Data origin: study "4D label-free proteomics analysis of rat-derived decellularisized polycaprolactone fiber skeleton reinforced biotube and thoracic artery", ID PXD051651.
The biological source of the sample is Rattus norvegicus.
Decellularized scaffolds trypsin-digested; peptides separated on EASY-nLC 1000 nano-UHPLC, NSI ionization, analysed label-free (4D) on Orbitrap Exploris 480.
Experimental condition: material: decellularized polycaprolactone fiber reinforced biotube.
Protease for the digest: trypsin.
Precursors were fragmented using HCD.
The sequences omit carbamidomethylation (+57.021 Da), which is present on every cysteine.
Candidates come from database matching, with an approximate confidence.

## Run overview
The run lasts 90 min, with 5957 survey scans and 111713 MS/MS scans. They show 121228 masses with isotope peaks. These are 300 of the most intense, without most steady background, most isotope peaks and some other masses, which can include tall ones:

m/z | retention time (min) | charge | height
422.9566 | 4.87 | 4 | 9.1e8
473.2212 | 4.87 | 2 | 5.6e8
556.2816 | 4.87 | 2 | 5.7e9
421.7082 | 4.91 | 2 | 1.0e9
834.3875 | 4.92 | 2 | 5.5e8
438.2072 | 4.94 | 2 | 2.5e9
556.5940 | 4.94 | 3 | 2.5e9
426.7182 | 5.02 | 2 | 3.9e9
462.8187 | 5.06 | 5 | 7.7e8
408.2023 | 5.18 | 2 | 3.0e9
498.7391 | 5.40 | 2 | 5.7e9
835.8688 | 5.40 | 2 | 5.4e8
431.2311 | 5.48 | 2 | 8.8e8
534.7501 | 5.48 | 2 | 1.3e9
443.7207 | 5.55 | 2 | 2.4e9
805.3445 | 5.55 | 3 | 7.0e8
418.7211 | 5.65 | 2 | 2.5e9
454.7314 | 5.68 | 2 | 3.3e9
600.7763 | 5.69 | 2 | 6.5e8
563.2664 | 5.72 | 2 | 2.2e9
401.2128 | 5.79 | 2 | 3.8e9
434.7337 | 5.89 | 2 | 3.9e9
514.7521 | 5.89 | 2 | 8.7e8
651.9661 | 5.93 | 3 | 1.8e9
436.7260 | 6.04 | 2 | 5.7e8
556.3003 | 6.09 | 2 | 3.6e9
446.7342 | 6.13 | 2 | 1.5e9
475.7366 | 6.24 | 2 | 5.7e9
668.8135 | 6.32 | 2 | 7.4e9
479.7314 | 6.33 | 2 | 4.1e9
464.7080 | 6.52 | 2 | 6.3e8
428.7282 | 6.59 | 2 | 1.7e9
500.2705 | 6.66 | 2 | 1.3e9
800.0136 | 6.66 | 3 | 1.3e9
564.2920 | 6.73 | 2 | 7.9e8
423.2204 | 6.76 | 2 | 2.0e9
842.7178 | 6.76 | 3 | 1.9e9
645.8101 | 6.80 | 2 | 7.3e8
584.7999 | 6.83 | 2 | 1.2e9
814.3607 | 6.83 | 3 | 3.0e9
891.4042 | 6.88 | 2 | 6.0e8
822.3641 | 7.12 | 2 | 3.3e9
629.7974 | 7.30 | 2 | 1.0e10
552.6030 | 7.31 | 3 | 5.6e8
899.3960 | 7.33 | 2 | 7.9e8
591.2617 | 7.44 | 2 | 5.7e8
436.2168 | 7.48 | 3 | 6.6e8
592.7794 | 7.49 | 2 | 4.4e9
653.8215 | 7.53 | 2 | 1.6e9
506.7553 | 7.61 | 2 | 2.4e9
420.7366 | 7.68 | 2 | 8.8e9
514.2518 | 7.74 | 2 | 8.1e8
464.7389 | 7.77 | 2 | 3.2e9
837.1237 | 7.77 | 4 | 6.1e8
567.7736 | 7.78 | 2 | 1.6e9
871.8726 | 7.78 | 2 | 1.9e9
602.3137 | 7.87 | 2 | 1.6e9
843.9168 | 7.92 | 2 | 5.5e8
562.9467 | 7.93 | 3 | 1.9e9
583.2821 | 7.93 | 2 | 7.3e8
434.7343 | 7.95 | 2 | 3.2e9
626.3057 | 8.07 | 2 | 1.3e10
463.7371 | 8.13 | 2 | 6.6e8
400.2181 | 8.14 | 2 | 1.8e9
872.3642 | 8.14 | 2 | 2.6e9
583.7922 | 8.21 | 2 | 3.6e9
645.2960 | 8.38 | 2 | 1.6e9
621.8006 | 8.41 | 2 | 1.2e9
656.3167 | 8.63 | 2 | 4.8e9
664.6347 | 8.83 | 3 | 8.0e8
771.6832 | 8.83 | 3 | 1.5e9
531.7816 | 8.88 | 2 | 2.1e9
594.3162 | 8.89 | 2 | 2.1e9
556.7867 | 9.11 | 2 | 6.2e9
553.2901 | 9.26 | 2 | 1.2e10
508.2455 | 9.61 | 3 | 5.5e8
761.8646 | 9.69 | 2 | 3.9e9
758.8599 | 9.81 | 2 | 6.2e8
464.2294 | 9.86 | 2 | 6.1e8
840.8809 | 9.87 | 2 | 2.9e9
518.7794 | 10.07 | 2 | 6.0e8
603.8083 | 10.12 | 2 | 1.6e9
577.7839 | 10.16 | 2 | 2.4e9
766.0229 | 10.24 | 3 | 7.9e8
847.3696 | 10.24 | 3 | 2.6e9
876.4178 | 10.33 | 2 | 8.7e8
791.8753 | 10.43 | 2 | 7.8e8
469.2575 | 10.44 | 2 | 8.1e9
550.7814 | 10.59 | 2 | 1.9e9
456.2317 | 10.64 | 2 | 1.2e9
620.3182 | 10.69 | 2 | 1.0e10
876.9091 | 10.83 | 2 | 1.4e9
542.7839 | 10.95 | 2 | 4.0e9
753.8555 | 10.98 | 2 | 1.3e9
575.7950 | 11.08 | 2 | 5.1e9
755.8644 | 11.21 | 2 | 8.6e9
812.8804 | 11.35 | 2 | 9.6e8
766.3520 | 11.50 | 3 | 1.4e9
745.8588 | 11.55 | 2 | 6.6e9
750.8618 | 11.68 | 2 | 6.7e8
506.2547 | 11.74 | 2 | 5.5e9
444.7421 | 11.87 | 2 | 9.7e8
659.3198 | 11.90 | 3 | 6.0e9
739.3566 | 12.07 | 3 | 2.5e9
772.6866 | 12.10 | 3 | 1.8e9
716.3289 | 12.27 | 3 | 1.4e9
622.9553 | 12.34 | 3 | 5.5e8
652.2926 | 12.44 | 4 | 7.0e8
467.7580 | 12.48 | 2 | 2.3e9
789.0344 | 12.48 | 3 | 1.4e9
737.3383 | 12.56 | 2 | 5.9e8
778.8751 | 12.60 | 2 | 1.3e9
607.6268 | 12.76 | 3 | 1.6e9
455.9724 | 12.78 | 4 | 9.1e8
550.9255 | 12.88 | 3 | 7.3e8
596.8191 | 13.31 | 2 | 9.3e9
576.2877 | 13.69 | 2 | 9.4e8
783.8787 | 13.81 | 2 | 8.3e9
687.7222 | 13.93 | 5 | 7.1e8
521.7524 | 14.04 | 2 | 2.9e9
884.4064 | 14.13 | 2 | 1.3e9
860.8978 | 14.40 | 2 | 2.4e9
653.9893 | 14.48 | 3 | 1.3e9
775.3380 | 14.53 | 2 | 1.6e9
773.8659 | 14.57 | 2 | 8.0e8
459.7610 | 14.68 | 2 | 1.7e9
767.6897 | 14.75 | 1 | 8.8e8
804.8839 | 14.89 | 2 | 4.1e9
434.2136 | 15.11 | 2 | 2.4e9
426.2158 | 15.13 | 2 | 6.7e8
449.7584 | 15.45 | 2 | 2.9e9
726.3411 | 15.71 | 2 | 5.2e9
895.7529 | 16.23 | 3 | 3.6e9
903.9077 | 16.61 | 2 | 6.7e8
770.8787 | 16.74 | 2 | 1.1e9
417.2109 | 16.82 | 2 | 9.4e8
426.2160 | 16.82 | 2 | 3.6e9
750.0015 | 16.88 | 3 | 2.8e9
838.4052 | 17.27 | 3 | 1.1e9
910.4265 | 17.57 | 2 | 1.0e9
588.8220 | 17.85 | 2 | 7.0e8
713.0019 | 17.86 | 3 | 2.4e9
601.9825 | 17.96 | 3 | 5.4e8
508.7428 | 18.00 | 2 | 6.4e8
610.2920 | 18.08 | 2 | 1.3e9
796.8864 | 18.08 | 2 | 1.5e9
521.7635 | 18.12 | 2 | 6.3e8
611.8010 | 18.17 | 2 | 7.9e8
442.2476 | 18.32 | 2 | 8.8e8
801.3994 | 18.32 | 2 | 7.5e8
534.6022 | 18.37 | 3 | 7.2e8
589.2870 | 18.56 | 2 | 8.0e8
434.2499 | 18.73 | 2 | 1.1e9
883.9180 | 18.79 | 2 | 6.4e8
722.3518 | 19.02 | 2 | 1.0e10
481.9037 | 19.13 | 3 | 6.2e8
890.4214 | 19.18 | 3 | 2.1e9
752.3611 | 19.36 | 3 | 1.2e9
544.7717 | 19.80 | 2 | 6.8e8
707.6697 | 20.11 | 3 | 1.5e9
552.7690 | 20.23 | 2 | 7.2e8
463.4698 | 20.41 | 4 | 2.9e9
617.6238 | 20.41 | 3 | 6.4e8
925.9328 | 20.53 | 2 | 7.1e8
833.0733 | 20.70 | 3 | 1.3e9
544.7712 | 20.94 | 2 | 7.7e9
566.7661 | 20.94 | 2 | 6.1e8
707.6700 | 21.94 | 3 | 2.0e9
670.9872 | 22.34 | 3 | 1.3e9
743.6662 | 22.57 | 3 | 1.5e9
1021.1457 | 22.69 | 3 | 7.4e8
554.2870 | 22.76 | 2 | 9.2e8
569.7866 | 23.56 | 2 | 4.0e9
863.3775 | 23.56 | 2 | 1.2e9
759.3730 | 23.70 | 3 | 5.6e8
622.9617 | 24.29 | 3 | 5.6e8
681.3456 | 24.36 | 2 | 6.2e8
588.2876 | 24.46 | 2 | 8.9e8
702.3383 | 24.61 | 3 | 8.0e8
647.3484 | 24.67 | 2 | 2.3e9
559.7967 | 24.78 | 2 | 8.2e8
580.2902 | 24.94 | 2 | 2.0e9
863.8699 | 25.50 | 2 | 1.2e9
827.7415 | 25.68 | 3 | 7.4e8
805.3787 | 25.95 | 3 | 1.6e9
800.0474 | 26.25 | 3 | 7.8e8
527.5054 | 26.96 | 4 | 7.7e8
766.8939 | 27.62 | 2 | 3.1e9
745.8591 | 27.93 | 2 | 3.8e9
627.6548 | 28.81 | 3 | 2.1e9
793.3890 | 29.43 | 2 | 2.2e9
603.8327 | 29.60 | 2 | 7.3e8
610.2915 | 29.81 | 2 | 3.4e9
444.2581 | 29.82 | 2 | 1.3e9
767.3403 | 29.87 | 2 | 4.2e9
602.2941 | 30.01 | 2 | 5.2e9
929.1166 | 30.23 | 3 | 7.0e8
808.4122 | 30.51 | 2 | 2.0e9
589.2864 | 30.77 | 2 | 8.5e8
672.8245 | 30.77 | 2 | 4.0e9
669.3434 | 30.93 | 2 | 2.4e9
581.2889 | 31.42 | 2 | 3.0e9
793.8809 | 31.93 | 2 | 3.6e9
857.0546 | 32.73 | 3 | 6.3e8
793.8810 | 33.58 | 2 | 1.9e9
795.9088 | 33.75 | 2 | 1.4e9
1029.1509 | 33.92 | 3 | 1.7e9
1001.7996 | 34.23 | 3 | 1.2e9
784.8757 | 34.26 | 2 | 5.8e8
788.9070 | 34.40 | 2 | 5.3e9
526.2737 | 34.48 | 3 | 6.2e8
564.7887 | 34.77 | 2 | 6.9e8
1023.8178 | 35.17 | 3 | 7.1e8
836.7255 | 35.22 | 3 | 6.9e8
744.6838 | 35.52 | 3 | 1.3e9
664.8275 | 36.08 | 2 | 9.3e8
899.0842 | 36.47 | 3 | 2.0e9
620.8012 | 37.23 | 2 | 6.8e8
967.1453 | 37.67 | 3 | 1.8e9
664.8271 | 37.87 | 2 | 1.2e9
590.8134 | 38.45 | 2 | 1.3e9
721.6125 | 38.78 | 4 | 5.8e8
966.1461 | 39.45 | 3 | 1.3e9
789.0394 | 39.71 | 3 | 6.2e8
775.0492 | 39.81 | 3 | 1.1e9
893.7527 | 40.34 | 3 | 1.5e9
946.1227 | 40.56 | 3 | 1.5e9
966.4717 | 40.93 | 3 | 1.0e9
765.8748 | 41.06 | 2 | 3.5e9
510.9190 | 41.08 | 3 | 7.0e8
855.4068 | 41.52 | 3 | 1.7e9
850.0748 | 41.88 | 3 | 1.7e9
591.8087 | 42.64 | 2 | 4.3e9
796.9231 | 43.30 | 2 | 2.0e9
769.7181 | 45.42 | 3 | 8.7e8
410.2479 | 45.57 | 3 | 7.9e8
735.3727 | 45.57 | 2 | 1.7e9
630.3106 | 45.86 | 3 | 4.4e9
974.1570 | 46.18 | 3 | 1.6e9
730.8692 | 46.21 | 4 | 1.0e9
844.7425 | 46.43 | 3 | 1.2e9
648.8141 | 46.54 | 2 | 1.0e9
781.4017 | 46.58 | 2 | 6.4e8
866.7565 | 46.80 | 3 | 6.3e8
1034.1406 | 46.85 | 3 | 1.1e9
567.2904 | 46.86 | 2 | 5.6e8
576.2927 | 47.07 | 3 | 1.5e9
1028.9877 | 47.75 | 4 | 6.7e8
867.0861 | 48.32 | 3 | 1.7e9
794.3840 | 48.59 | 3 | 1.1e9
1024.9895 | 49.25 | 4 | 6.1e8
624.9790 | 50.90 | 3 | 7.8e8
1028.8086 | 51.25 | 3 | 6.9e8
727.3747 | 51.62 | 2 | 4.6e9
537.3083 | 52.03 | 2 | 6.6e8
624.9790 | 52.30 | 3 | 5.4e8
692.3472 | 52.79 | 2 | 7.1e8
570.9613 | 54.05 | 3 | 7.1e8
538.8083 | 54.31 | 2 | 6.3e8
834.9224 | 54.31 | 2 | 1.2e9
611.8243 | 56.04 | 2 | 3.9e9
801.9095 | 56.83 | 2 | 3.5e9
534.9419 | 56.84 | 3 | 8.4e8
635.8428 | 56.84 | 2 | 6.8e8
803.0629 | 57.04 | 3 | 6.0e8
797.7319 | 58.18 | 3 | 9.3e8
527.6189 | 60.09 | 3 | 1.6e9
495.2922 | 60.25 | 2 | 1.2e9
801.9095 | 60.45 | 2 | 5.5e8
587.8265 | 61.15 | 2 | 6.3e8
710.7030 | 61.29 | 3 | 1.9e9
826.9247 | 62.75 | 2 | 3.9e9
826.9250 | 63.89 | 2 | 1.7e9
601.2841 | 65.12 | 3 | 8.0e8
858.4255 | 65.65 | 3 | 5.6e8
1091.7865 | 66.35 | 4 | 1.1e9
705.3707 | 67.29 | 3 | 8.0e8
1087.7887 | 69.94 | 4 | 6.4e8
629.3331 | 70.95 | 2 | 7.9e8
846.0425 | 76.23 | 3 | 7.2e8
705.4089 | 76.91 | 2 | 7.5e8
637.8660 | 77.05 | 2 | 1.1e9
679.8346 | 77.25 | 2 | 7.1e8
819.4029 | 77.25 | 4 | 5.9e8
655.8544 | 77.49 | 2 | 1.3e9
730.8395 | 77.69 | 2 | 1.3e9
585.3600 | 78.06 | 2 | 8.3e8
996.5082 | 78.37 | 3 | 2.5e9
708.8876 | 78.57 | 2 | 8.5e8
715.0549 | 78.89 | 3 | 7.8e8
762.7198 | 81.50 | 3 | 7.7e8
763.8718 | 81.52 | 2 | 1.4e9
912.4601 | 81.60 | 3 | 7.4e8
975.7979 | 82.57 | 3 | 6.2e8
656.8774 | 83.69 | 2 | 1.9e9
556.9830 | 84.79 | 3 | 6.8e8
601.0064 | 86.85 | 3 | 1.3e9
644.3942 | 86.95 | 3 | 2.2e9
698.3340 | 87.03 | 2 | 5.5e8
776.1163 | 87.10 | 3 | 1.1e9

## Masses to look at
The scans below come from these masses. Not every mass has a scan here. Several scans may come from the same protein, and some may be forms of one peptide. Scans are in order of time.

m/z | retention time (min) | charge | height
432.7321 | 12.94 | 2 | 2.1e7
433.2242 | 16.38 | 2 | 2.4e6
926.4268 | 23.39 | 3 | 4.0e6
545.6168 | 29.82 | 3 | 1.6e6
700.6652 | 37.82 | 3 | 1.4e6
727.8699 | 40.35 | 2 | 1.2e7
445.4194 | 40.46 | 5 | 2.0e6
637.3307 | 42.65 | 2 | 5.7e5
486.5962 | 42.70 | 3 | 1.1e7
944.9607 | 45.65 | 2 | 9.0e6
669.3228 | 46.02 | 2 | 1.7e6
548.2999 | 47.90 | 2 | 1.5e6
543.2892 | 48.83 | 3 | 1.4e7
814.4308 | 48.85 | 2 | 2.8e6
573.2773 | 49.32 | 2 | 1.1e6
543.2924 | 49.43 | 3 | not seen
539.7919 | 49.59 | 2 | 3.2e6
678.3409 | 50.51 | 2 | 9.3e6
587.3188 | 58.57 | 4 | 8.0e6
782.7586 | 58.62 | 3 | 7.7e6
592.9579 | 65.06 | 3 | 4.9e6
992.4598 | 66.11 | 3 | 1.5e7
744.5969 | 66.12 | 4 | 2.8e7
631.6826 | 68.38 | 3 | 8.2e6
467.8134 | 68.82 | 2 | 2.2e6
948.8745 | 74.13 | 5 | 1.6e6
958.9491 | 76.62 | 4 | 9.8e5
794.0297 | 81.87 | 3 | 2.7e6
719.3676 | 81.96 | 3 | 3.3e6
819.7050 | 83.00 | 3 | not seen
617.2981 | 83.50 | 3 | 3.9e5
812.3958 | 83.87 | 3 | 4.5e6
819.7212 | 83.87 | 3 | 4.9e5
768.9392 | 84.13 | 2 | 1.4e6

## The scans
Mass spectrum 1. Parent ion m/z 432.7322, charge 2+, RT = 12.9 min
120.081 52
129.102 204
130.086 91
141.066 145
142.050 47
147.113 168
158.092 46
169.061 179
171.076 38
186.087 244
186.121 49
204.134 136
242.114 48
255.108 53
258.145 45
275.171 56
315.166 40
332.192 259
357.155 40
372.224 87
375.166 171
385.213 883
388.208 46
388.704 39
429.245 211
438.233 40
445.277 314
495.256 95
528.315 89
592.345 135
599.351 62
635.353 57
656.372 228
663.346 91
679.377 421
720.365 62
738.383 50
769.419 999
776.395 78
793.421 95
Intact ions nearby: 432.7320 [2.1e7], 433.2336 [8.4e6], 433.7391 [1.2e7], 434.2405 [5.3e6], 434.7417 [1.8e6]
Best candidate: ANSFLGQK (confidence 99%)
Annotated peaks:
120.081: immonium F
129.102: y1-H2O
130.086: y1-NH3
147.113: y1
158.092: a2
169.061: b2-NH3
186.087: b2
255.108: b3-H2O
258.145: y2-NH3
275.171: y2
315.166: y3-NH3
332.192: y3
388.208: y7-H2O(2+)
388.704: y7-NH3(2+)
445.277: y4
592.345: y5
679.377: y6
776.395: y7-NH3
793.421: y7

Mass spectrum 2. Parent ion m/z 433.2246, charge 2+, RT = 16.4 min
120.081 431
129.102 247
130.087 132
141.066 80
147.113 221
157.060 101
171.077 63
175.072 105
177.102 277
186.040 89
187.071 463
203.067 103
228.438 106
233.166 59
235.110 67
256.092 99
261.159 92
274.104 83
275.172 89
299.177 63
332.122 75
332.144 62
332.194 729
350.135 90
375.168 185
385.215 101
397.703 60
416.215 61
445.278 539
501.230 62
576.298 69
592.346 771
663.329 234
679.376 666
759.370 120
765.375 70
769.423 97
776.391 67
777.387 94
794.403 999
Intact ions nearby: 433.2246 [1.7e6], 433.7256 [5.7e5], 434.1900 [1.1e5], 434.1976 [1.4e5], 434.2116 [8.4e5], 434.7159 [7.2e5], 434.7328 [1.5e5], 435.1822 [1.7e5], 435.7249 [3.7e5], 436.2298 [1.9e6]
Against scan 1, this peptide measures about 0.98 Da heavier. Shared peaks include scan 1's y1, y2, y3, y4, y5 and y6. Moved by the same mass: scan 1's b2 to 187.071, y7 to 794.403.
Best candidate: AN[Deamidated]SFLGQK (confidence 99%)
Annotated peaks:
120.081: immonium F
129.102: y1-H2O
130.087: y1-NH3
147.113: y1
175.072: int(N[Deamidated]S-CO)
187.071: b2
203.067: int(N[Deamidated]S)
233.166: int(FL-CO)
235.110: int(SF)
256.092: b3-H2O
261.159: int(FL)
274.104: b3
275.172: y2
332.122: int(N[Deamidated]SF-H2O)
332.194: y3
350.135: int(N[Deamidated]SF)
397.703: y7(2+)
445.278: y4
592.346: y5
679.376: y6
776.391: y7-H2O
794.403: y7

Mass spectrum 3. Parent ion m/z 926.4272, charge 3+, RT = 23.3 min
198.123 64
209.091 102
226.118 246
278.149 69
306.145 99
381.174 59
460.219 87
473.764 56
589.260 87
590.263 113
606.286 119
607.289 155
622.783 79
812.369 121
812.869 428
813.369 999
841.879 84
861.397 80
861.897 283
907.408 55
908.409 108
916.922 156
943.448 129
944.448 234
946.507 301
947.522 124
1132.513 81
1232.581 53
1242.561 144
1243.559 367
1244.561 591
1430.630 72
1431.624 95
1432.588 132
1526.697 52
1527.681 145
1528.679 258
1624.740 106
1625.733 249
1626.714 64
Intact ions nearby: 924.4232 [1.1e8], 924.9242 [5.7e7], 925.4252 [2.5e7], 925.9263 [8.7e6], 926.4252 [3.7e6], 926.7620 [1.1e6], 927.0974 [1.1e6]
Best candidate: DAQSLSEDRGEDEPSSQPVTSQTVSK (confidence 60%)
Annotated peaks:
473.764: y9(2+)
946.507: y9
1432.588: b13

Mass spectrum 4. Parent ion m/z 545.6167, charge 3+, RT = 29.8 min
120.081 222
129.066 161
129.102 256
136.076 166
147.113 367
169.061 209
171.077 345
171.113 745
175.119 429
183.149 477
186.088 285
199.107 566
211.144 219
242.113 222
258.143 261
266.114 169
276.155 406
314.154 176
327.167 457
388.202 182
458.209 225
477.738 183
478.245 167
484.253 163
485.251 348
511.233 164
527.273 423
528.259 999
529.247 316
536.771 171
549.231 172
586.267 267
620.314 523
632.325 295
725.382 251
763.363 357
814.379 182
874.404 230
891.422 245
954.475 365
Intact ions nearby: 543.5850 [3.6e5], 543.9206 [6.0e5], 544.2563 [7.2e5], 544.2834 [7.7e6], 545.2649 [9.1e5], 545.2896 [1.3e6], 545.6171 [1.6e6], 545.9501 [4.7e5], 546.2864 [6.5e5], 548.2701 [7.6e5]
Best candidate: GQPIWVTANHQEVR (confidence 90%)
Annotated peaks:
169.061: b2-NH3
175.119: y1
186.088: b2
266.114: b3-NH3
477.738: y8(2+)
527.273: y9(2+)
620.314: y10(2+)
725.382: y12(2+)
954.475: y8

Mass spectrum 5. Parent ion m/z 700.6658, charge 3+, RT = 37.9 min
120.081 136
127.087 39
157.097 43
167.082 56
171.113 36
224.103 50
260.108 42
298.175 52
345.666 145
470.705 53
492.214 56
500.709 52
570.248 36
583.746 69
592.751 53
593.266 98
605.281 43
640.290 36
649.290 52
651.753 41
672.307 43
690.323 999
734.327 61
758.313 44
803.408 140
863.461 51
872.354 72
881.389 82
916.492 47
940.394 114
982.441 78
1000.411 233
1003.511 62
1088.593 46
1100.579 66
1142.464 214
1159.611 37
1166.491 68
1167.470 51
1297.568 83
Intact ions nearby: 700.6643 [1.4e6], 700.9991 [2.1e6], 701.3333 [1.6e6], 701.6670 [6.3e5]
Best candidate: GDFTAHENQPSLLPTGCQK (confidence 99%)
Annotated peaks:
120.081: immonium F
298.175: int(PSL)
345.666: y6(2+)
492.214: b5
500.709: b9(2+)
583.746: b11-H2O(2+)
592.751: b11(2+)
593.266: y5
640.290: b12-H2O(2+)
649.290: b12(2+)
672.307: y6-H2O
690.323: y6
758.313: b7
803.408: y7
872.354: b8
916.492: y8
1000.411: b9
1003.511: y9
1100.579: y10
1166.491: b11-H2O
1167.470: b11-NH3
1297.568: b12

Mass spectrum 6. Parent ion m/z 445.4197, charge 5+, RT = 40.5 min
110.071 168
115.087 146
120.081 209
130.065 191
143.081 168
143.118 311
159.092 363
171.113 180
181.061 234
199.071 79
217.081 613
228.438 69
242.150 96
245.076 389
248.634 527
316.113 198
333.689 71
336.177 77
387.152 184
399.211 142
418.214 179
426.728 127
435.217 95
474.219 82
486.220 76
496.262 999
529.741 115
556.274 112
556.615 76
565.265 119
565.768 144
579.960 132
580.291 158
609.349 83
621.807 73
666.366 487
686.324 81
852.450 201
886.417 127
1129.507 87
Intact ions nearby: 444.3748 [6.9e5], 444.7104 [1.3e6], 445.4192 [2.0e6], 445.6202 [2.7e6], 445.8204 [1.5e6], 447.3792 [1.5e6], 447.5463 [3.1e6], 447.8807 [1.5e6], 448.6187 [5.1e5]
Best candidate: DEAAVAAGHHPDSLWGLPHSR (confidence 99%)
Annotated peaks:
110.071: immonium H
115.087: int(AA-CO)
143.081: int(AA)
143.118: int(AV-CO)
159.092: immonium W
171.113: int(AV)
217.081: a2
242.150: int(AAV)
245.076: b2
248.634: y4(2+)
316.113: b3
333.689: y6(2+)
387.152: b4
399.211: y3
418.214: y7-NH3(2+)
426.728: y7(2+)
486.220: b5
496.262: y4
556.274: y15(3+)
579.960: y16(3+)
580.291: y16(3+)+i
609.349: y5
666.366: y6
686.324: b14(2+)
852.450: y7

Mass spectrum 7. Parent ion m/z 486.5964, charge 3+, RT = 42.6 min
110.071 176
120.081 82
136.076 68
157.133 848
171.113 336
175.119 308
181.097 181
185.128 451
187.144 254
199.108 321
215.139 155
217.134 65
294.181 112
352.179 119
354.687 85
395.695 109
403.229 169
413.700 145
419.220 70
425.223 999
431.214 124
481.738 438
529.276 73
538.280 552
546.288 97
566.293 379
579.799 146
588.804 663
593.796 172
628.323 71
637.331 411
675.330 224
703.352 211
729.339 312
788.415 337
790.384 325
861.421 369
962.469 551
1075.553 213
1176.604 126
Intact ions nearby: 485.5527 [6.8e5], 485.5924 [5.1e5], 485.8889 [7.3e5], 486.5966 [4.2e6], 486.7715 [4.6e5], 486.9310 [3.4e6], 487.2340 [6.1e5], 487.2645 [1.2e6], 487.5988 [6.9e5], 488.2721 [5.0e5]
Best candidate: LAPTLTASHYLDR (confidence 99%)
Annotated peaks:
110.071: immonium H
136.076: immonium Y
157.133: a2
171.113: int(PT-CO)
175.119: y1
181.097: int(PT-H2O)
185.128: b2
187.144: int(TL-CO)
199.108: int(PT)
215.139: int(TL)
352.179: y5(2+)
395.695: y6(2+)
403.229: y3
425.223: y11(3+)
431.214: y7(2+)
481.738: y8(2+)
529.276: y9-H2O(2+)
538.280: y9(2+)
566.293: y4
579.799: y10-H2O(2+)
588.804: y10(2+)
628.323: y11-H2O(2+)
637.331: y11(2+)
703.352: y5
790.384: y6
861.421: y7
962.469: y8
1075.553: y9
1176.604: y10

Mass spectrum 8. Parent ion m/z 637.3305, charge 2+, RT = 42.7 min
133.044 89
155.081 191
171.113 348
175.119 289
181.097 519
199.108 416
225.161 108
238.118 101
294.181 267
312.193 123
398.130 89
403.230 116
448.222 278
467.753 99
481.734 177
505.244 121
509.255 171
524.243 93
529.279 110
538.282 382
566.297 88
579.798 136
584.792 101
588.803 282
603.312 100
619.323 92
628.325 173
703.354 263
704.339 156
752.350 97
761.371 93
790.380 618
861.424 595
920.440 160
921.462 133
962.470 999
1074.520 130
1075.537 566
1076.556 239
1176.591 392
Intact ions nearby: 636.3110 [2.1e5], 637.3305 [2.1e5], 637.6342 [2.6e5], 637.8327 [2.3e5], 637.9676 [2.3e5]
Compared with scan 7, the neutral mass is about 184.12 Da lighter. Shared peaks include that scan's y6, y7, y8, y8(2+), y9, y9(2+), y10 and y10(2+).
Best candidate: PTLTASHYLDR (confidence 99%)
Annotated peaks:
171.113: a2
175.119: y1
181.097: b2-H2O
199.108: b2
294.181: b3-H2O
312.193: b3
403.230: y3
481.734: y8(2+)
529.279: y9-H2O(2+)
538.282: y9(2+)
566.297: y4
579.798: y10-H2O(2+)
588.803: y10(2+)
628.325: p-H2O(2+)
703.354: y5
790.380: y6
861.424: y7
962.470: y8
1075.537: y9
1176.591: y10

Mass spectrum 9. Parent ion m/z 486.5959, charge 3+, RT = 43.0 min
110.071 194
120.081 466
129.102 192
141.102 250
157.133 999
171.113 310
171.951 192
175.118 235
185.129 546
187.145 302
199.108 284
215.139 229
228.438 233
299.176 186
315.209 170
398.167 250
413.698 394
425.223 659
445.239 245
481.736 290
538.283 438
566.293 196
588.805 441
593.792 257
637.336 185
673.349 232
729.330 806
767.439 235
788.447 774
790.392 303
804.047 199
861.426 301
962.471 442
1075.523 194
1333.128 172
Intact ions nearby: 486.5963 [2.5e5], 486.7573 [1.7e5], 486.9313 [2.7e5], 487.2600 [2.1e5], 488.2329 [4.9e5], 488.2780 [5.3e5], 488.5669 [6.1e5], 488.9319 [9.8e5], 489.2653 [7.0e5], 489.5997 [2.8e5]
The same precursor as scan 7 and at about the same time. Recurring here: that scan's y6, y7, y8, y8(2+), y9(2+), y10(2+), y11(2+) and y11(3+).
Best candidate: LAPTLTASHYLDR (confidence 99%)
Annotated peaks:
110.071: immonium H
157.133: a2
175.118: y1
185.129: b2
425.223: y11(3+)
481.736: y8(2+)
538.283: y9(2+)
566.293: y4
588.805: y10(2+)
637.336: y11(2+)
790.392: y6
861.426: y7
962.471: y8

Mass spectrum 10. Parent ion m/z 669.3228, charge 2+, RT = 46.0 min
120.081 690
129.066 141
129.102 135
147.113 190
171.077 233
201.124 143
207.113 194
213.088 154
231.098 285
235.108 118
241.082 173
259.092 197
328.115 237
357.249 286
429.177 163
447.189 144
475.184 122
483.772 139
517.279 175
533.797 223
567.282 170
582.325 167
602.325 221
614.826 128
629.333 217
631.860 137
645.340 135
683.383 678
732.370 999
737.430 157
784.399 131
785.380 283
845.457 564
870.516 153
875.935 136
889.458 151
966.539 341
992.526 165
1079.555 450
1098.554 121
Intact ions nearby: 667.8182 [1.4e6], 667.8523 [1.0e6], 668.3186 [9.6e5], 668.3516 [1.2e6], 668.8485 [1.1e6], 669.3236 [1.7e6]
Best candidate: EESFLSQCPIK (confidence 99%)
Annotated peaks:
120.081: immonium F
129.102: y1-H2O
147.113: y1
201.124: int(LS)
207.113: int(SF-CO)
231.098: a2
235.108: int(SF)
241.082: b2-H2O
259.092: b2
328.115: b3-H2O
357.249: y3
475.184: b4-H2O
517.279: y4
645.340: y5
732.370: y6
845.457: y7
992.526: y8
1079.555: y9

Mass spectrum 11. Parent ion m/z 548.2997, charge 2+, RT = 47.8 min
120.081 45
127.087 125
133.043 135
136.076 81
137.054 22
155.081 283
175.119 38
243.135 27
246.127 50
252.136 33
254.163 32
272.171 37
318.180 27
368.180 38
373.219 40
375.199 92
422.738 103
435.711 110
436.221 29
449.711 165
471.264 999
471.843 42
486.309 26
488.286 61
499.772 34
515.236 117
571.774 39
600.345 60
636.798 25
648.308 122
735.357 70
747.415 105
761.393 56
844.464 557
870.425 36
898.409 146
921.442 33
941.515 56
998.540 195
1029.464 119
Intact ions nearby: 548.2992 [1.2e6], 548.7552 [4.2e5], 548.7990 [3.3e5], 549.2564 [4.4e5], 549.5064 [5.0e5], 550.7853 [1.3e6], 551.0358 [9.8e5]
Best candidate: PGPPFNITPR (confidence 90%)
Annotated peaks:
120.081: immonium F
127.087: a2
155.081: b2
175.119: y1
252.136: b3
272.171: y2
373.219: y3
422.738: y7(2+)
471.264: y8(2+)
486.309: y4
499.772: y9(2+)
600.345: y5
747.415: y6
844.464: y7
941.515: y8
998.540: y9
Likely interfering peptide: RPHETGGYMLECLCLGNGK [z=4] - b2 254.163, y4 375.199, y5 488.286, y6 648.308, b7 735.357, y7 761.393, b8 898.409

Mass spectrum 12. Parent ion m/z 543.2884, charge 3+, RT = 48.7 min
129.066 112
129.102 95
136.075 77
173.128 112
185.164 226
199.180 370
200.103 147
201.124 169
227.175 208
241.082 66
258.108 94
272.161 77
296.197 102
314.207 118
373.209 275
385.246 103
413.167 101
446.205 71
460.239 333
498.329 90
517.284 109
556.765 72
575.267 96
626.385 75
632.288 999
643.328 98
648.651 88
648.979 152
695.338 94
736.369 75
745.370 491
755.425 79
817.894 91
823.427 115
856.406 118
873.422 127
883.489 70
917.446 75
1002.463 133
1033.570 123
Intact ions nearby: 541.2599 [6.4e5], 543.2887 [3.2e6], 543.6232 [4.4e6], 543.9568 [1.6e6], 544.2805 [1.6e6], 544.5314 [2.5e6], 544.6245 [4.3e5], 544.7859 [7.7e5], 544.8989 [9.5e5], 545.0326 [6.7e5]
Best candidate: ILSLAQEQIGDSPEK (confidence 99%)
Annotated peaks:
129.102: y1-H2O
173.128: int(LS-CO)
199.180: a2
200.103: int(AQ)
201.124: int(LS)
227.175: b2
258.108: int(QE)
272.161: int(SLA)
296.197: b3-H2O
314.207: b3
373.209: y3
385.246: int(LSLA)
460.239: y4
498.329: b5
556.765: y10-H2O(2+)
575.267: y5
626.385: b6
632.288: y6
745.370: y7
755.425: b7
856.406: y8-NH3
873.422: y8
883.489: b8
1002.463: y9

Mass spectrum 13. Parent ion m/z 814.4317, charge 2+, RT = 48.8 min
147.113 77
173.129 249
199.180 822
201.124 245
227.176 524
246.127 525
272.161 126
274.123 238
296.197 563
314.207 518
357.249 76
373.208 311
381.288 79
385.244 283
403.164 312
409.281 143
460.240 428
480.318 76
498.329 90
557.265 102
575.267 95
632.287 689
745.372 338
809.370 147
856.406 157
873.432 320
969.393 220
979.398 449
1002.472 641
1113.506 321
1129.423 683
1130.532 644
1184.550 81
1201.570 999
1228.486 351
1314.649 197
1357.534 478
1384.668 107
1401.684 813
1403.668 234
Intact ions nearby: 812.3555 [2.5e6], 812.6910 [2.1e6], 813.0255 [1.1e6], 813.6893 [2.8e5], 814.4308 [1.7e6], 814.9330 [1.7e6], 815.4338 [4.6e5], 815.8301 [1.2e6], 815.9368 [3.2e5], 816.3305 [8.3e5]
Same neutral mass as scan 12, in a different charge state and at about the same time. Shared peaks include that scan's b5, y3, y4, y5, y6, y7, y8 and y9.
Best candidate: ILSLAQEQIGDSPEK (confidence 99%)
Annotated peaks:
147.113: y1
173.129: int(LS-CO)
199.180: a2
201.124: int(LS)
227.176: b2
272.161: int(SLA)
296.197: b3-H2O
314.207: b3
373.208: y3
385.244: int(LSLA)
409.281: b4-H2O
460.240: y4
480.318: b5-H2O
498.329: b5
575.267: y5
632.287: y6
745.372: y7
856.406: y8-NH3
873.432: y8
1002.472: y9
1113.506: y10-NH3
1130.532: y10
1184.550: y11-NH3
1201.570: y11
1314.649: y12
1384.668: y13-NH3
1401.684: y13

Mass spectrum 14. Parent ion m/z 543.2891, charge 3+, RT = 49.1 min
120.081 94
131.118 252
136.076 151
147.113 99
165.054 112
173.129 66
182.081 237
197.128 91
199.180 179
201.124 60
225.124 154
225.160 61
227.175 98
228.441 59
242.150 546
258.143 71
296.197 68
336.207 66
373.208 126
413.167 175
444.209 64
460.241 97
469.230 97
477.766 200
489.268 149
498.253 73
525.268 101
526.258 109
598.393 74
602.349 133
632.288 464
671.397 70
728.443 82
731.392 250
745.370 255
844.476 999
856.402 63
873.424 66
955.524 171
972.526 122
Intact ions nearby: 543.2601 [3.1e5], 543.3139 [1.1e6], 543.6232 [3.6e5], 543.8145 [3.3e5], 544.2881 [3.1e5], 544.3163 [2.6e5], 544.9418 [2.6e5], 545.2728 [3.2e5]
Same precursor as scan 12 and at about the same time. The peaks in common include that scan's b2, y3, y4, y6, y7 and y8.
Best candidate: ILSLAQEQIGDSPEK (confidence 99%)
Annotated peaks:
147.113: y1
199.180: a2
227.175: b2
258.143: y2-H2O
296.197: b3-H2O
373.208: y3
460.241: y4
632.288: y6
745.370: y7
856.402: y8-NH3
873.424: y8

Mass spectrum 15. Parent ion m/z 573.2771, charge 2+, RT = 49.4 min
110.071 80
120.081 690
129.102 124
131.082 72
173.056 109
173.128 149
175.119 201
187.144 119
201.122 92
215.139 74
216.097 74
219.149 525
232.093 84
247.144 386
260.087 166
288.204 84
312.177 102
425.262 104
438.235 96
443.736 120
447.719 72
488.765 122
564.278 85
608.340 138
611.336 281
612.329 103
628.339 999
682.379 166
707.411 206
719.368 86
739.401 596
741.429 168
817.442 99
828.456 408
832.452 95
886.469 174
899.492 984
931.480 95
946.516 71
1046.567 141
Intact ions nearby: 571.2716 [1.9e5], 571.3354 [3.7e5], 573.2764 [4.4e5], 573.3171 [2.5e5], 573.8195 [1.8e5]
Best candidate: DGSFGAWLHR (confidence 99%)
Annotated peaks:
110.071: immonium H
120.081: immonium F
173.056: b2
175.119: y1
232.093: a3
260.087: b3
312.177: y2
425.262: y3
443.736: y7(2+)
564.278: p-H2O(2+)
611.336: y4
682.379: y5
739.401: y6
886.469: y7

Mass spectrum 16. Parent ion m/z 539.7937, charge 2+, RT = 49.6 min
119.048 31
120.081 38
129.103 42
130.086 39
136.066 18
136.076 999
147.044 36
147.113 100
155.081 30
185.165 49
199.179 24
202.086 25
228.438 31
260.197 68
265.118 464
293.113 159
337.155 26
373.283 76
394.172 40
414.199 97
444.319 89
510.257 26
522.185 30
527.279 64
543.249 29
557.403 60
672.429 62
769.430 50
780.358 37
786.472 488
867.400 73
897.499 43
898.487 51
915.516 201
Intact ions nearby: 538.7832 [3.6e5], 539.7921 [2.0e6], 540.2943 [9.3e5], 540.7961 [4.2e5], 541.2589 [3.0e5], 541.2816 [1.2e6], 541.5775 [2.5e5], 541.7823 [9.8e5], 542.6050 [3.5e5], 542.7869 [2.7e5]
Best candidate: YENDLALLK (confidence 99%)
Annotated peaks:
129.103: y1-H2O
130.086: y1-NH3
136.076: immonium Y
147.113: y1
260.197: y2
265.118: a2
293.113: b2
373.283: y3
414.199: int(NDLA)
444.319: y4
522.185: b4
557.403: y5
672.429: y6
786.472: y7
897.499: y8-H2O
898.487: y8-NH3
915.516: y8

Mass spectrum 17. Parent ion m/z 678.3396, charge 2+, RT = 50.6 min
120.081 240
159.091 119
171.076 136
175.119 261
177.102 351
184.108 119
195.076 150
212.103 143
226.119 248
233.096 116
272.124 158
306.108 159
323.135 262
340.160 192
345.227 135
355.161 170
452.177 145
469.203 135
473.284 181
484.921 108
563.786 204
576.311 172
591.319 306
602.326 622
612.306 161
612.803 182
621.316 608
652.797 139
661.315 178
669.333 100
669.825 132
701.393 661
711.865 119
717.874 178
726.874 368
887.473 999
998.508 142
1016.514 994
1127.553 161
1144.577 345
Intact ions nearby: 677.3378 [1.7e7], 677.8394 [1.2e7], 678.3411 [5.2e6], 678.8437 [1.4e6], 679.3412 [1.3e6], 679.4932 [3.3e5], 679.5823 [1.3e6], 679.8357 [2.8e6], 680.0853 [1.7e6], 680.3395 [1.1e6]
Best candidate: NPQEWVEQAVR (confidence 99%)
Annotated peaks:
159.091: immonium W
175.119: y1
184.108: a2
195.076: b2-NH3
212.103: b2
226.119: int(PQ)
323.135: b3-NH3
340.160: b3
345.227: y3
355.161: int(PQE)
452.177: b4-NH3
469.203: b4
473.284: y4
563.786: y9-H2O(2+)
602.326: y5
612.306: y10-H2O(2+)
612.803: y10-NH3(2+)
621.316: y10(2+)
669.333: p-H2O(2+)
669.825: p-NH3(2+)
701.393: y6
887.473: y7
998.508: y8-H2O
1016.514: y8
1127.553: y9-NH3
1144.577: y9

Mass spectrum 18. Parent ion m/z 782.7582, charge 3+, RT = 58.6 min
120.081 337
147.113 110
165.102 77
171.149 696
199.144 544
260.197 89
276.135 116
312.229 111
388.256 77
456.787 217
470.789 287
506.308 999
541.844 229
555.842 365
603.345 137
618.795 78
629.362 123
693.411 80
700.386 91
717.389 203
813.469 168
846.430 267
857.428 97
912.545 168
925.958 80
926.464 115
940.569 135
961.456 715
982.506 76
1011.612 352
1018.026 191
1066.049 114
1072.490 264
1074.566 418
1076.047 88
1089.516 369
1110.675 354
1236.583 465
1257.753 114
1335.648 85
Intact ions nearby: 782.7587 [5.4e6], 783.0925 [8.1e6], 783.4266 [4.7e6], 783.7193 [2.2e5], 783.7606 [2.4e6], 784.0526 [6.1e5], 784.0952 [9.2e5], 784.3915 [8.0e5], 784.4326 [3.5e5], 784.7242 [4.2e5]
Best candidate: VVIALHHGLAVFQDENSQQLK (confidence 99%)
Annotated peaks:
120.081: immonium F
147.113: y1
171.149: a2
199.144: b2
260.197: y2
276.135: int(FQ)
312.229: b3
388.256: y3
470.789: b9(2+)
506.308: b10(2+)
555.842: b11(2+)
603.345: y5
618.795: y10(2+)
693.411: b13(2+)
717.389: y6
846.430: y7
857.428: y15(2+)
925.958: y16(2+)
926.464: y16(2+)+i
940.569: b9
961.456: y8
982.506: y17(2+)
1011.612: b10
1018.026: y18(2+)
1066.049: y19-NH3(2+)
1072.490: y9-NH3
1074.566: y19(2+)
1089.516: y9
1110.675: b11
1236.583: y10
1257.753: b12
1335.648: y11

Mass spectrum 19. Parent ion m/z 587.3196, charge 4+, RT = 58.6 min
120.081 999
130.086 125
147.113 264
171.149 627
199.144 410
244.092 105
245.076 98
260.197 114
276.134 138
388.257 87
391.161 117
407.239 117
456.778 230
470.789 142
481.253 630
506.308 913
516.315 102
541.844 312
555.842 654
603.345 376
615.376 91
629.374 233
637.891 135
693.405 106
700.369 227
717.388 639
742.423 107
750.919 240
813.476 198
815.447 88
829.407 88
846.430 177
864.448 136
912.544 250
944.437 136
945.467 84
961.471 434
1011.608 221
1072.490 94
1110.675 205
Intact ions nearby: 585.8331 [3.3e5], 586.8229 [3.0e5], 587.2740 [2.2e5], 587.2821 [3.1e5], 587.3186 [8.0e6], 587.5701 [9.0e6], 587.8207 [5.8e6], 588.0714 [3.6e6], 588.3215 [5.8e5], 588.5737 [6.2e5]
The same neutral mass as scan 18, at another charge and at about the same time. The peaks in common include scan 18's b11(2+), b13(2+), y1, y2, y3, y5, y6 and y7.
Best candidate: VVIALHHGLAVFQDENSQQLK (confidence 99%)
Annotated peaks:
120.081: immonium F
130.086: y1-NH3
147.113: y1
171.149: a2
199.144: b2
244.092: int(QD)
245.076: int(DE)
260.197: y2
276.134: int(FQ)
388.257: y3
391.161: int(FQD)
470.789: b9(2+)
506.308: b10(2+)
516.315: y4
555.842: b11(2+)
603.345: y5
629.374: b12(2+)
693.405: b13(2+)
717.388: y6
750.919: b14(2+)
815.447: b15(2+)
829.407: y7-NH3
846.430: y7
944.437: y8-NH3
1011.608: b10
1072.490: y9-NH3
1110.675: b11

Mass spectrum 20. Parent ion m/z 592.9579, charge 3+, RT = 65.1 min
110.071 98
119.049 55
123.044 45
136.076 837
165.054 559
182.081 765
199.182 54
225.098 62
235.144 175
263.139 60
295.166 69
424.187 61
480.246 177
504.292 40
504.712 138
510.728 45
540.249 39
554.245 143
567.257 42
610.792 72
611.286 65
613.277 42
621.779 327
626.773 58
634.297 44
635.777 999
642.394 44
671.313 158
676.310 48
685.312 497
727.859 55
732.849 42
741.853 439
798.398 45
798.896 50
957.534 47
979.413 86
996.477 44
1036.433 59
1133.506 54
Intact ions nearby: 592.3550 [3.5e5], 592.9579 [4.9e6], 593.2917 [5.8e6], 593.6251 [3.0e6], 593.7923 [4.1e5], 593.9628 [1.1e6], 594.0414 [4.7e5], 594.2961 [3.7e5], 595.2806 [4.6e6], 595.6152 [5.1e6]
Best candidate: YVSHFETDGPHVLLY (confidence 99%)
Annotated peaks:
110.071: immonium H
136.076: immonium Y
182.081: y1
225.098: int(SH)
235.144: a2
263.139: b2
295.166: y2
626.773: b11-H2O(2+)
634.297: b5
635.777: b11(2+)
676.310: b12-H2O(2+)
685.312: b12(2+)
732.849: b13-H2O(2+)
741.853: b13(2+)
798.398: b14(2+)
798.896: b14(2+)+i
979.413: b8
1036.433: b9

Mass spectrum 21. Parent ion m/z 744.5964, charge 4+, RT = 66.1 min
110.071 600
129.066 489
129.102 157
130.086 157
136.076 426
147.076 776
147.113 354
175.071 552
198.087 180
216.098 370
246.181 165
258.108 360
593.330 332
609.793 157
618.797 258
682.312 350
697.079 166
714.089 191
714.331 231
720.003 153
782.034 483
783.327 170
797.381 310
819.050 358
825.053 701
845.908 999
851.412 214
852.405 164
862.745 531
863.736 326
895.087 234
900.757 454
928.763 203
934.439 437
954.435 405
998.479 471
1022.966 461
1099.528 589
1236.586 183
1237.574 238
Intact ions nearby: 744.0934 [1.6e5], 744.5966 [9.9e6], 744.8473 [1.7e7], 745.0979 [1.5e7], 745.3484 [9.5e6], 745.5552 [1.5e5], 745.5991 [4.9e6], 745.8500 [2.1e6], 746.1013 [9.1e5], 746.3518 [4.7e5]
Best candidate: SSTNLEWLHGCPPPYHTFEEPSYVK (confidence 99%)
Annotated peaks:
110.071: immonium H
129.102: y1-H2O
130.086: y1-NH3
136.076: immonium Y
147.076: a2
147.113: y1
175.071: b2
198.087: int(TN-H2O)
216.098: int(TN)
246.181: y2
258.108: b3-H2O
593.330: y5
609.793: y10-H2O(2+)
618.797: y10(2+)
682.312: y17(3+)
720.003: y18(3+)
782.034: y19(3+)
797.381: y13(2+)
825.053: y20(3+)
845.908: y14(2+)
851.412: y7
862.745: y21(3+)
900.757: y22(3+)
934.439: y23(3+)
954.435: y16(2+)
998.479: y8
1022.966: y17(2+)
1099.528: y9
1236.586: y10

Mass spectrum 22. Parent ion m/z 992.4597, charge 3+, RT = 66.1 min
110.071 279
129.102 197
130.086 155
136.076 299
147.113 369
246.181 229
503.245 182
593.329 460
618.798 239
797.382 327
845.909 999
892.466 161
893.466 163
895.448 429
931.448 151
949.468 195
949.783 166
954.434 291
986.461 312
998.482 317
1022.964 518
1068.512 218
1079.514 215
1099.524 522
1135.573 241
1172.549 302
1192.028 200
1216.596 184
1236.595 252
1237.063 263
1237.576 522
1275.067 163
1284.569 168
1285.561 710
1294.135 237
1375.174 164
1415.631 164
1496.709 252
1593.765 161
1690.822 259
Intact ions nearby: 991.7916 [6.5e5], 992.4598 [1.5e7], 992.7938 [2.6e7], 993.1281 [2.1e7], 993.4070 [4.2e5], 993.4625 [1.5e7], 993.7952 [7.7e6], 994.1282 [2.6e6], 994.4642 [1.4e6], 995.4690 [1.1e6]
The same neutral mass as scan 21, in a different charge state and at about the same time. The peaks in common include that scan's y8, y9, y10, y10(2+), y13(2+), y14(2+), y16(2+) and y17(2+).
Best candidate: SSTNLEWLHGCPPPYHTFEEPSYVK (confidence 99%)
Annotated peaks:
110.071: immonium H
129.102: y1-H2O
130.086: y1-NH3
136.076: immonium Y
147.113: y1
246.181: y2
503.245: b5
593.329: y5
618.798: y10(2+)
797.382: y13(2+)
845.909: y14(2+)
931.448: b8
954.434: y16(2+)
986.461: p-H2O(3+)
998.482: y8
1022.964: y17(2+)
1068.512: b9
1079.514: y18(2+)
1099.524: y9
1172.549: y19(2+)
1192.028: b20(2+)
1236.595: y10
1237.063: y20(2+)
1275.067: b22-H2O(2+)
1285.561: b11
1496.709: y12
1593.765: y13
1690.822: y14

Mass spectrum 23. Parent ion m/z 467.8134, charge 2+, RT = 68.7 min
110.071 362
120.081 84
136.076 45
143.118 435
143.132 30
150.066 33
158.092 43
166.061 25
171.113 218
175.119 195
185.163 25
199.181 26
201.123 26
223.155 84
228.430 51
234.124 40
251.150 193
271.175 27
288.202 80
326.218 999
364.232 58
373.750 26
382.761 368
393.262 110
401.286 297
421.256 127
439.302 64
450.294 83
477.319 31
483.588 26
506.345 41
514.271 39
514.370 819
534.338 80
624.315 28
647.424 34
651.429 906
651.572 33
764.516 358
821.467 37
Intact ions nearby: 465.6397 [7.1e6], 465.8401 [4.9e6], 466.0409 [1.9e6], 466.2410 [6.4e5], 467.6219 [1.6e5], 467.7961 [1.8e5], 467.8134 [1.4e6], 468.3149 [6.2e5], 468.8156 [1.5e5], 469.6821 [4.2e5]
Best candidate: GLLHLLLR (confidence 99%)
Annotated peaks:
110.071: immonium H
143.118: a2
158.092: y1-NH3
171.113: b2
175.119: y1
223.155: int(LH-CO)
251.150: int(LH)
271.175: y2-NH3
288.202: y2
326.218: y5(2+)
364.232: int(LLH)
382.761: y6(2+)
393.262: a4
401.286: y3
421.256: b4
439.302: y7(2+)
477.319: int(LLHL)
506.345: a5
514.370: y4
534.338: b5
647.424: b6
651.429: y5
764.516: y6

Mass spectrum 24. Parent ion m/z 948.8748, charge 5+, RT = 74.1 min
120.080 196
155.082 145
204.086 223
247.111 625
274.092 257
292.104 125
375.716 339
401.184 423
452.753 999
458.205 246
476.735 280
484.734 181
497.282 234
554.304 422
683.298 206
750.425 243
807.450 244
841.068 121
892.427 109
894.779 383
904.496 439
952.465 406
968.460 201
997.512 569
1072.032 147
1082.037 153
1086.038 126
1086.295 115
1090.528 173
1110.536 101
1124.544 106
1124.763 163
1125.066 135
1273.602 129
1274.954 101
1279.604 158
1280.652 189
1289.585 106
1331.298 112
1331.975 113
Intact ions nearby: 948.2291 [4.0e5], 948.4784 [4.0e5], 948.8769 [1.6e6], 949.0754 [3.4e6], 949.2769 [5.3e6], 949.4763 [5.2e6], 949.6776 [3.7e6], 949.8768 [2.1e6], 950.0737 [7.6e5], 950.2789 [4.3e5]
Best candidate: unidentified

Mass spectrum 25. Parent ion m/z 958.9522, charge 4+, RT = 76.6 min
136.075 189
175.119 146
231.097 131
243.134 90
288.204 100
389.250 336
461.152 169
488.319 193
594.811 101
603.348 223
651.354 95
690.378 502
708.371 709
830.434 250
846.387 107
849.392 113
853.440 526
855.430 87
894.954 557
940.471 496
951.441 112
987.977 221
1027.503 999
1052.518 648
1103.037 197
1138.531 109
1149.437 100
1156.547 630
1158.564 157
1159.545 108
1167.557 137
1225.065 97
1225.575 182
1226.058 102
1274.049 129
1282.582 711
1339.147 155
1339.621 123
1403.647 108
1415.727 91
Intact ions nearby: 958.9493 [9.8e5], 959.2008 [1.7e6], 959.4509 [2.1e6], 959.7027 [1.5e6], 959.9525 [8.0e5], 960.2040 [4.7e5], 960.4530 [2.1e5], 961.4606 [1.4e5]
Best candidate: SPRPDASIVQHINPFEEGETEDDLESSYSDVTIR (confidence 99%)
Annotated peaks:
136.075: immonium Y
175.119: y1
231.097: int(ET)
243.134: int(LE)
288.204: y2
389.250: y3
461.152: int(TEDD)
488.319: y4
594.811: b11(2+)
603.348: y5
651.354: b12(2+)
690.378: y6
708.371: b13(2+)
830.434: b15(2+)
853.440: y7
894.954: b16(2+)
940.471: y8
987.977: b18(2+)
1027.503: y9
1052.518: b19(2+)
1103.037: b20(2+)
1138.531: y10-H2O
1156.547: y10
1167.557: b21(2+)
1225.065: b22(2+)
1225.575: b22(2+)+i
1274.049: b23-NH3(2+)
1282.582: b23(2+)
1403.647: b25(2+)
1415.727: b13

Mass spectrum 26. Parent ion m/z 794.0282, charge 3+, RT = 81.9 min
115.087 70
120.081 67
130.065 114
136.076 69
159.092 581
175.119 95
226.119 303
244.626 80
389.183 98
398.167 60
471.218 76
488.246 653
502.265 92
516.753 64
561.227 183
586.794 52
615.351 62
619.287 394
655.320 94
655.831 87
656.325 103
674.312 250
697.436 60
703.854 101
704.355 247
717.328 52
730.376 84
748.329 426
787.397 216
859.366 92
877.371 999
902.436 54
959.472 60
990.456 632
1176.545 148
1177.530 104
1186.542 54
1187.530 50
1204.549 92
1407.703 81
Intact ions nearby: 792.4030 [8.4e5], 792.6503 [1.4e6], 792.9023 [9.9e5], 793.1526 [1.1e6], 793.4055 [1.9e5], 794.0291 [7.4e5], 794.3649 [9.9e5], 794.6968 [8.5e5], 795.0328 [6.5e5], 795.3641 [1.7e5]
Best candidate: GDPQYLLDSNTWIEEMPSER (confidence 99%)
Annotated peaks:
136.076: immonium Y
159.092: immonium W
175.119: y1
226.119: int(PQ)
244.626: y4(2+)
389.183: int(PQY)
398.167: b4
471.218: y4-NH3
488.246: y4
502.265: int(PQYL)
561.227: b5
615.351: int(PQYLL)
619.287: y5
674.312: b6
730.376: int(PQYLLD)
748.329: y6
787.397: b7
859.366: y7-H2O
877.371: y7
990.456: y8
1176.545: y9
1186.542: b11-H2O
1187.530: b11-NH3
1204.549: b11

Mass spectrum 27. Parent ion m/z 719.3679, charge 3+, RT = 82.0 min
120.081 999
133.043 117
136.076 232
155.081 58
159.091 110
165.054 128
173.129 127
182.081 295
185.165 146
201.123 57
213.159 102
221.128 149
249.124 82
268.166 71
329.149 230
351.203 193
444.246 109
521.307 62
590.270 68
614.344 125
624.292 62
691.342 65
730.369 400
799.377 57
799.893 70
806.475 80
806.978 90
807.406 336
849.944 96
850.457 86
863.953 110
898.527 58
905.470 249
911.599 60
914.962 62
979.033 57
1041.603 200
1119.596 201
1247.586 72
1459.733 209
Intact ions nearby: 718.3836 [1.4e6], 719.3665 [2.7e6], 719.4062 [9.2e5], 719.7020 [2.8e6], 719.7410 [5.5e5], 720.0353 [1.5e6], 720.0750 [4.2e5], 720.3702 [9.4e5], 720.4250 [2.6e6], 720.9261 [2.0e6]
Best candidate: LVFGLHSLHDPQDPGLTFY (confidence 90%)
Annotated peaks:
120.081: immonium F
136.076: immonium Y
155.081: int(PG)
173.129: int(SL-CO)
182.081: y1
185.165: a2
201.123: int(SL)
213.159: b2
221.128: int(TF-CO)
249.124: int(TF)
268.166: int(PGL)
329.149: y2
730.369: b13(2+)
807.406: b15(2+)
863.953: b16(2+)
905.470: b17-H2O(2+)
1119.596: b10
1459.733: b13

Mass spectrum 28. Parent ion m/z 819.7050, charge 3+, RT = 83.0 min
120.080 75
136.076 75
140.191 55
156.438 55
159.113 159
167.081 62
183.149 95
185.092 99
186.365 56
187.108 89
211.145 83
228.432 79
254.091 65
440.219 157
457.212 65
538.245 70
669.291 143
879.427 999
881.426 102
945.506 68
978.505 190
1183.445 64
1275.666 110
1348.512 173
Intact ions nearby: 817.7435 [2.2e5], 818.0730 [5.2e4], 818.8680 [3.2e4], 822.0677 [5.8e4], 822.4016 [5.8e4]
Best candidate: SVSSDLGCTCDPSIVPIMDFEK (confidence 90%)
Annotated peaks:
120.080: immonium F
159.113: a2
167.081: int(PS-H2O)
183.149: int(PI-CO)
185.092: int(PS)
187.108: b2
211.145: int(PI)
440.219: y7(2+)
457.212: int(PIMD)
538.245: y4
669.291: y5
879.427: y7
978.505: y8
1275.666: y11
1348.512: b13-H2O

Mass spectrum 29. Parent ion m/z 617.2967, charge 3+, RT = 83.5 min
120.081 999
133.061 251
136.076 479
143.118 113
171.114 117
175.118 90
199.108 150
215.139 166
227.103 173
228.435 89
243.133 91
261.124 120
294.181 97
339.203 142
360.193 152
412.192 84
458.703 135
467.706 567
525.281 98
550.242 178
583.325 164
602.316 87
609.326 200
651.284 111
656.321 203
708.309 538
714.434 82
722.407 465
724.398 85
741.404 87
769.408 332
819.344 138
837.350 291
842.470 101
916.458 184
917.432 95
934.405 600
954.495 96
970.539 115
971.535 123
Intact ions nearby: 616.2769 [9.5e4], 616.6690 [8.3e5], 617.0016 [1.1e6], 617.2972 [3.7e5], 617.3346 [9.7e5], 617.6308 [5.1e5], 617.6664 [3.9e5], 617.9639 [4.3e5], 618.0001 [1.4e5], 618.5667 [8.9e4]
Best candidate: WPQIMIFPEGTCTNR (confidence 99%)
Annotated peaks:
120.081: immonium F
175.118: y1
199.108: int(PE-CO)
227.103: int(PE)
339.203: int(PQI)
412.192: b3
458.703: y8-H2O(2+)
467.706: y8(2+)
525.281: b4
550.242: y4
583.325: int(PQIMI)
651.284: y5
656.321: b5
708.309: y6
769.408: b6
819.344: y7-H2O
837.350: y7
934.405: y8

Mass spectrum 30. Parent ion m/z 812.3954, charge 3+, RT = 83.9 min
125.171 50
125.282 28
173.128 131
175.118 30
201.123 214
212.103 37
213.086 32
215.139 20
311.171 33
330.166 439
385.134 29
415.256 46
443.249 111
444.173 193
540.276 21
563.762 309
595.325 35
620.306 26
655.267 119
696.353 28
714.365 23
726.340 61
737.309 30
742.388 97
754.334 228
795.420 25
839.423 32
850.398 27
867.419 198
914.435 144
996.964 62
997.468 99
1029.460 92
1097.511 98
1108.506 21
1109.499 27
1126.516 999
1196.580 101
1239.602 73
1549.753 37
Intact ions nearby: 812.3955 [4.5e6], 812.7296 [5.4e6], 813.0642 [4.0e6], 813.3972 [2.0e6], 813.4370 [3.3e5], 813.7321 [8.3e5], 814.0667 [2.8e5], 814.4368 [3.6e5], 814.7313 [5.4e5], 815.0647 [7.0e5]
Best candidate: SLEIPGSSDPNVIPDGDFSSFVR (confidence 99%)
Annotated peaks:
173.128: a2
175.118: y1
201.123: b2
212.103: int(PN)
213.086: int(DP)
311.171: int(PNV)
330.166: b3
385.134: int(PDGD)
415.256: a4
443.249: b4
444.173: int(PGSSD)
563.762: y10(2+)
595.325: y5
620.306: y11(2+)
742.388: y6
914.435: y8
996.964: y19(2+)
997.468: y19(2+)+i
1029.460: y9
1097.511: b11
1108.506: y10-H2O
1109.499: y10-NH3
1126.516: y10
1196.580: b12
1239.602: y11
1549.753: y14

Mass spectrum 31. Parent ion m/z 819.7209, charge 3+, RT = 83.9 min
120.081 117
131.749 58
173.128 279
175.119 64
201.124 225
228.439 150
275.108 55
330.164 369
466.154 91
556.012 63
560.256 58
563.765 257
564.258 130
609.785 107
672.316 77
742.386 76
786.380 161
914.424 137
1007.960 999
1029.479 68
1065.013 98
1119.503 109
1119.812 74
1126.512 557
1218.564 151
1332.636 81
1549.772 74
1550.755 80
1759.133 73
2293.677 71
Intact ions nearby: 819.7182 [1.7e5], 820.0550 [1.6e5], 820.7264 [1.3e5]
Compared with scan 30, the neutral mass is about 21.98 Da heavier. Recurring here: that scan's b3, y1, y6, y8, y9, y10, y10(2+) and y14. Shifted by that mass, divided by the ion's charge: that scan's b11 to 1119.503, b12 to 1218.564, y19(2+) to 1007.960.
Best candidate: SLEIPGSSDPNVIPDGDFSSFVR with a sodium ion in place of a proton (+21.982 Da) (unlocalised) (confidence 90%)
Annotated peaks:
120.081: immonium F
173.128: a2
175.119: y1
201.124: b2
330.164: b3
466.154: int(PGSSD[Cation:Na])
563.765: y10(2+)
742.386: y6
914.424: y8
1007.960: y19(2+)
1029.479: y9
1119.503: b11
1126.512: y10
1218.564: b12
1549.772: y14

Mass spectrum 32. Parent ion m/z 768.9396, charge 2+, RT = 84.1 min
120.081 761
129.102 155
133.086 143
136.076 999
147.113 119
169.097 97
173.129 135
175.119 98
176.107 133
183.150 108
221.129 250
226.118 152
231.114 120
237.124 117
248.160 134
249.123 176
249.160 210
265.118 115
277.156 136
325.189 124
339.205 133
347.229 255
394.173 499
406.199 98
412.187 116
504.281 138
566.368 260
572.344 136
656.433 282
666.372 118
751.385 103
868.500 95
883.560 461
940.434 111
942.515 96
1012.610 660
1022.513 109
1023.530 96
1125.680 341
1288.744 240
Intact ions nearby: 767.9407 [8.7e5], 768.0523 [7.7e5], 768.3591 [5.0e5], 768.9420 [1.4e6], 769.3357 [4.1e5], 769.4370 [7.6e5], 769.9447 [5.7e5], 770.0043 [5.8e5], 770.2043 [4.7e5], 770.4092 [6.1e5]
Best candidate: FTYLEINPLVVTK (confidence 99%)
Annotated peaks:
120.081: immonium F
129.102: y1-H2O
136.076: immonium Y
147.113: y1
221.129: a2
231.114: b2-H2O
237.124: int(TY-CO)
248.160: y2
249.123: b2
249.160: int(YL-CO)
265.118: int(TY)
277.156: int(YL)
325.189: int(INP)
347.229: y3
394.173: b3-H2O
406.199: int(YLE)
412.187: b3
656.433: y6
883.560: y8
1012.610: y9
1125.680: y10
1288.744: y11

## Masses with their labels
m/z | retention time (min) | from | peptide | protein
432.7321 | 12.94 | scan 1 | ANSFLGQK | C4
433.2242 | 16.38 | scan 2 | AN[Deamidated]SFLGQK | C4
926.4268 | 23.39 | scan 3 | DAQSLSEDRGEDEPSSQPVTSQTVSK (uncertain) | Tor1aip1, if the peptide is right
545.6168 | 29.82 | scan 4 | GQPIWVTANHQEVR | Enpp1
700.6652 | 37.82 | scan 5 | GDFTAHENQPSLLPTGCQK | Tor1aip1
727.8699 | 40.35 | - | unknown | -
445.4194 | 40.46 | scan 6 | DEAAVAAGHHPDSLWGLPHSR | Tor1aip1
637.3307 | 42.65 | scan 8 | PTLTASHYLDR | C4
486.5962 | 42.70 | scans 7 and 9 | LAPTLTASHYLDR | C4
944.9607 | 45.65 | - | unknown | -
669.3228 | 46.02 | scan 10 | EESFLSQCPIK | Enpp1
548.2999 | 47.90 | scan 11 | PGPPFNITPR | -
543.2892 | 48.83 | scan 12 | ILSLAQEQIGDSPEK | C4
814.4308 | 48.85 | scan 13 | ILSLAQEQIGDSPEK | C4
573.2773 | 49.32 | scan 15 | DGSFGAWLHR | C4
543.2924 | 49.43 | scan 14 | ILSLAQEQIGDSPEK | C4
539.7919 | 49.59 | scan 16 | YENDLALLK | Gzmm
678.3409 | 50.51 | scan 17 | NPQEWVEQAVR | Tor1aip1
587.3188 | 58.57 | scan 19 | VVIALHHGLAVFQDENSQQLK | C4
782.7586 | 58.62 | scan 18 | VVIALHHGLAVFQDENSQQLK | C4
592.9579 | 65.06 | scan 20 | YVSHFETDGPHVLLY | C4
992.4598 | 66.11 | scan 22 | SSTNLEWLHGCPPPYHTFEEPSYVK | Mt-co1
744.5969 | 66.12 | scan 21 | SSTNLEWLHGCPPPYHTFEEPSYVK | Mt-co1
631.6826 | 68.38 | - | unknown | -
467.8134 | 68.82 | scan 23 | GLLHLLLR | C4
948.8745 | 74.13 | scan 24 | unknown | -
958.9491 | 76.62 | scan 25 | SPRPDASIVQHINPFEEGETEDDLESSYSDVTIR | Tor1aip1
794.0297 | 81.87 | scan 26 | GDPQYLLDSNTWIEEMPSER | C4
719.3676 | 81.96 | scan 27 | LVFGLHSLHDPQDPGLTFY | Gzmm
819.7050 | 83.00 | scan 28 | SVSSDLGCTCDPSIVPIMDFEK | Enpp1
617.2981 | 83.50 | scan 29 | WPQIMIFPEGTCTNR | Lpcat1
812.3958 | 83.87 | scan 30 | SLEIPGSSDPNVIPDGDFSSFVR | C4
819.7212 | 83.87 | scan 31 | SLEIPGSSDPNVIPDGDFSSFVR with a sodium ion in place of a proton (+21.982 Da) (unlocalised) | C4
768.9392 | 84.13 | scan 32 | FTYLEINPLVVTK | Acly

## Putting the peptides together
- Scans 1, 2, 7, 8, 9, 12, 13, 14, 15, 18, 19, 20, 23, 26, 30 and 31: 10 peptides of Complement C4 (C4, P08649). These scans cover residues 952-974, 1013-1025, 1058-1067, 1080-1094, 1140-1160, 1170-1177, 1263-1270, 1504-1518 and 1690-1709 of its 1737 residues.
- Scans 4, 10 and 28: 3 peptides of Ectonucleotide pyrophosphatase/phosphodiesterase family member 1 (Enpp1, Q924C3). These scans cover residues 285-298 and 589-621 of its 906 residues.
- Scans 5, 6, 17 and 25: 4 peptides of Torsin-1A-interacting protein 1 (Tor1aip1, Q5PQX1). These scans cover residues 203-236 and 247-297 of its 583 residues. Scan 3 may belong here too.
- Scans 16 and 27: 2 peptides of Granzyme M (Gzmm, Q03238). These scans cover residues 72-90 and 104-112 of its 258 residues.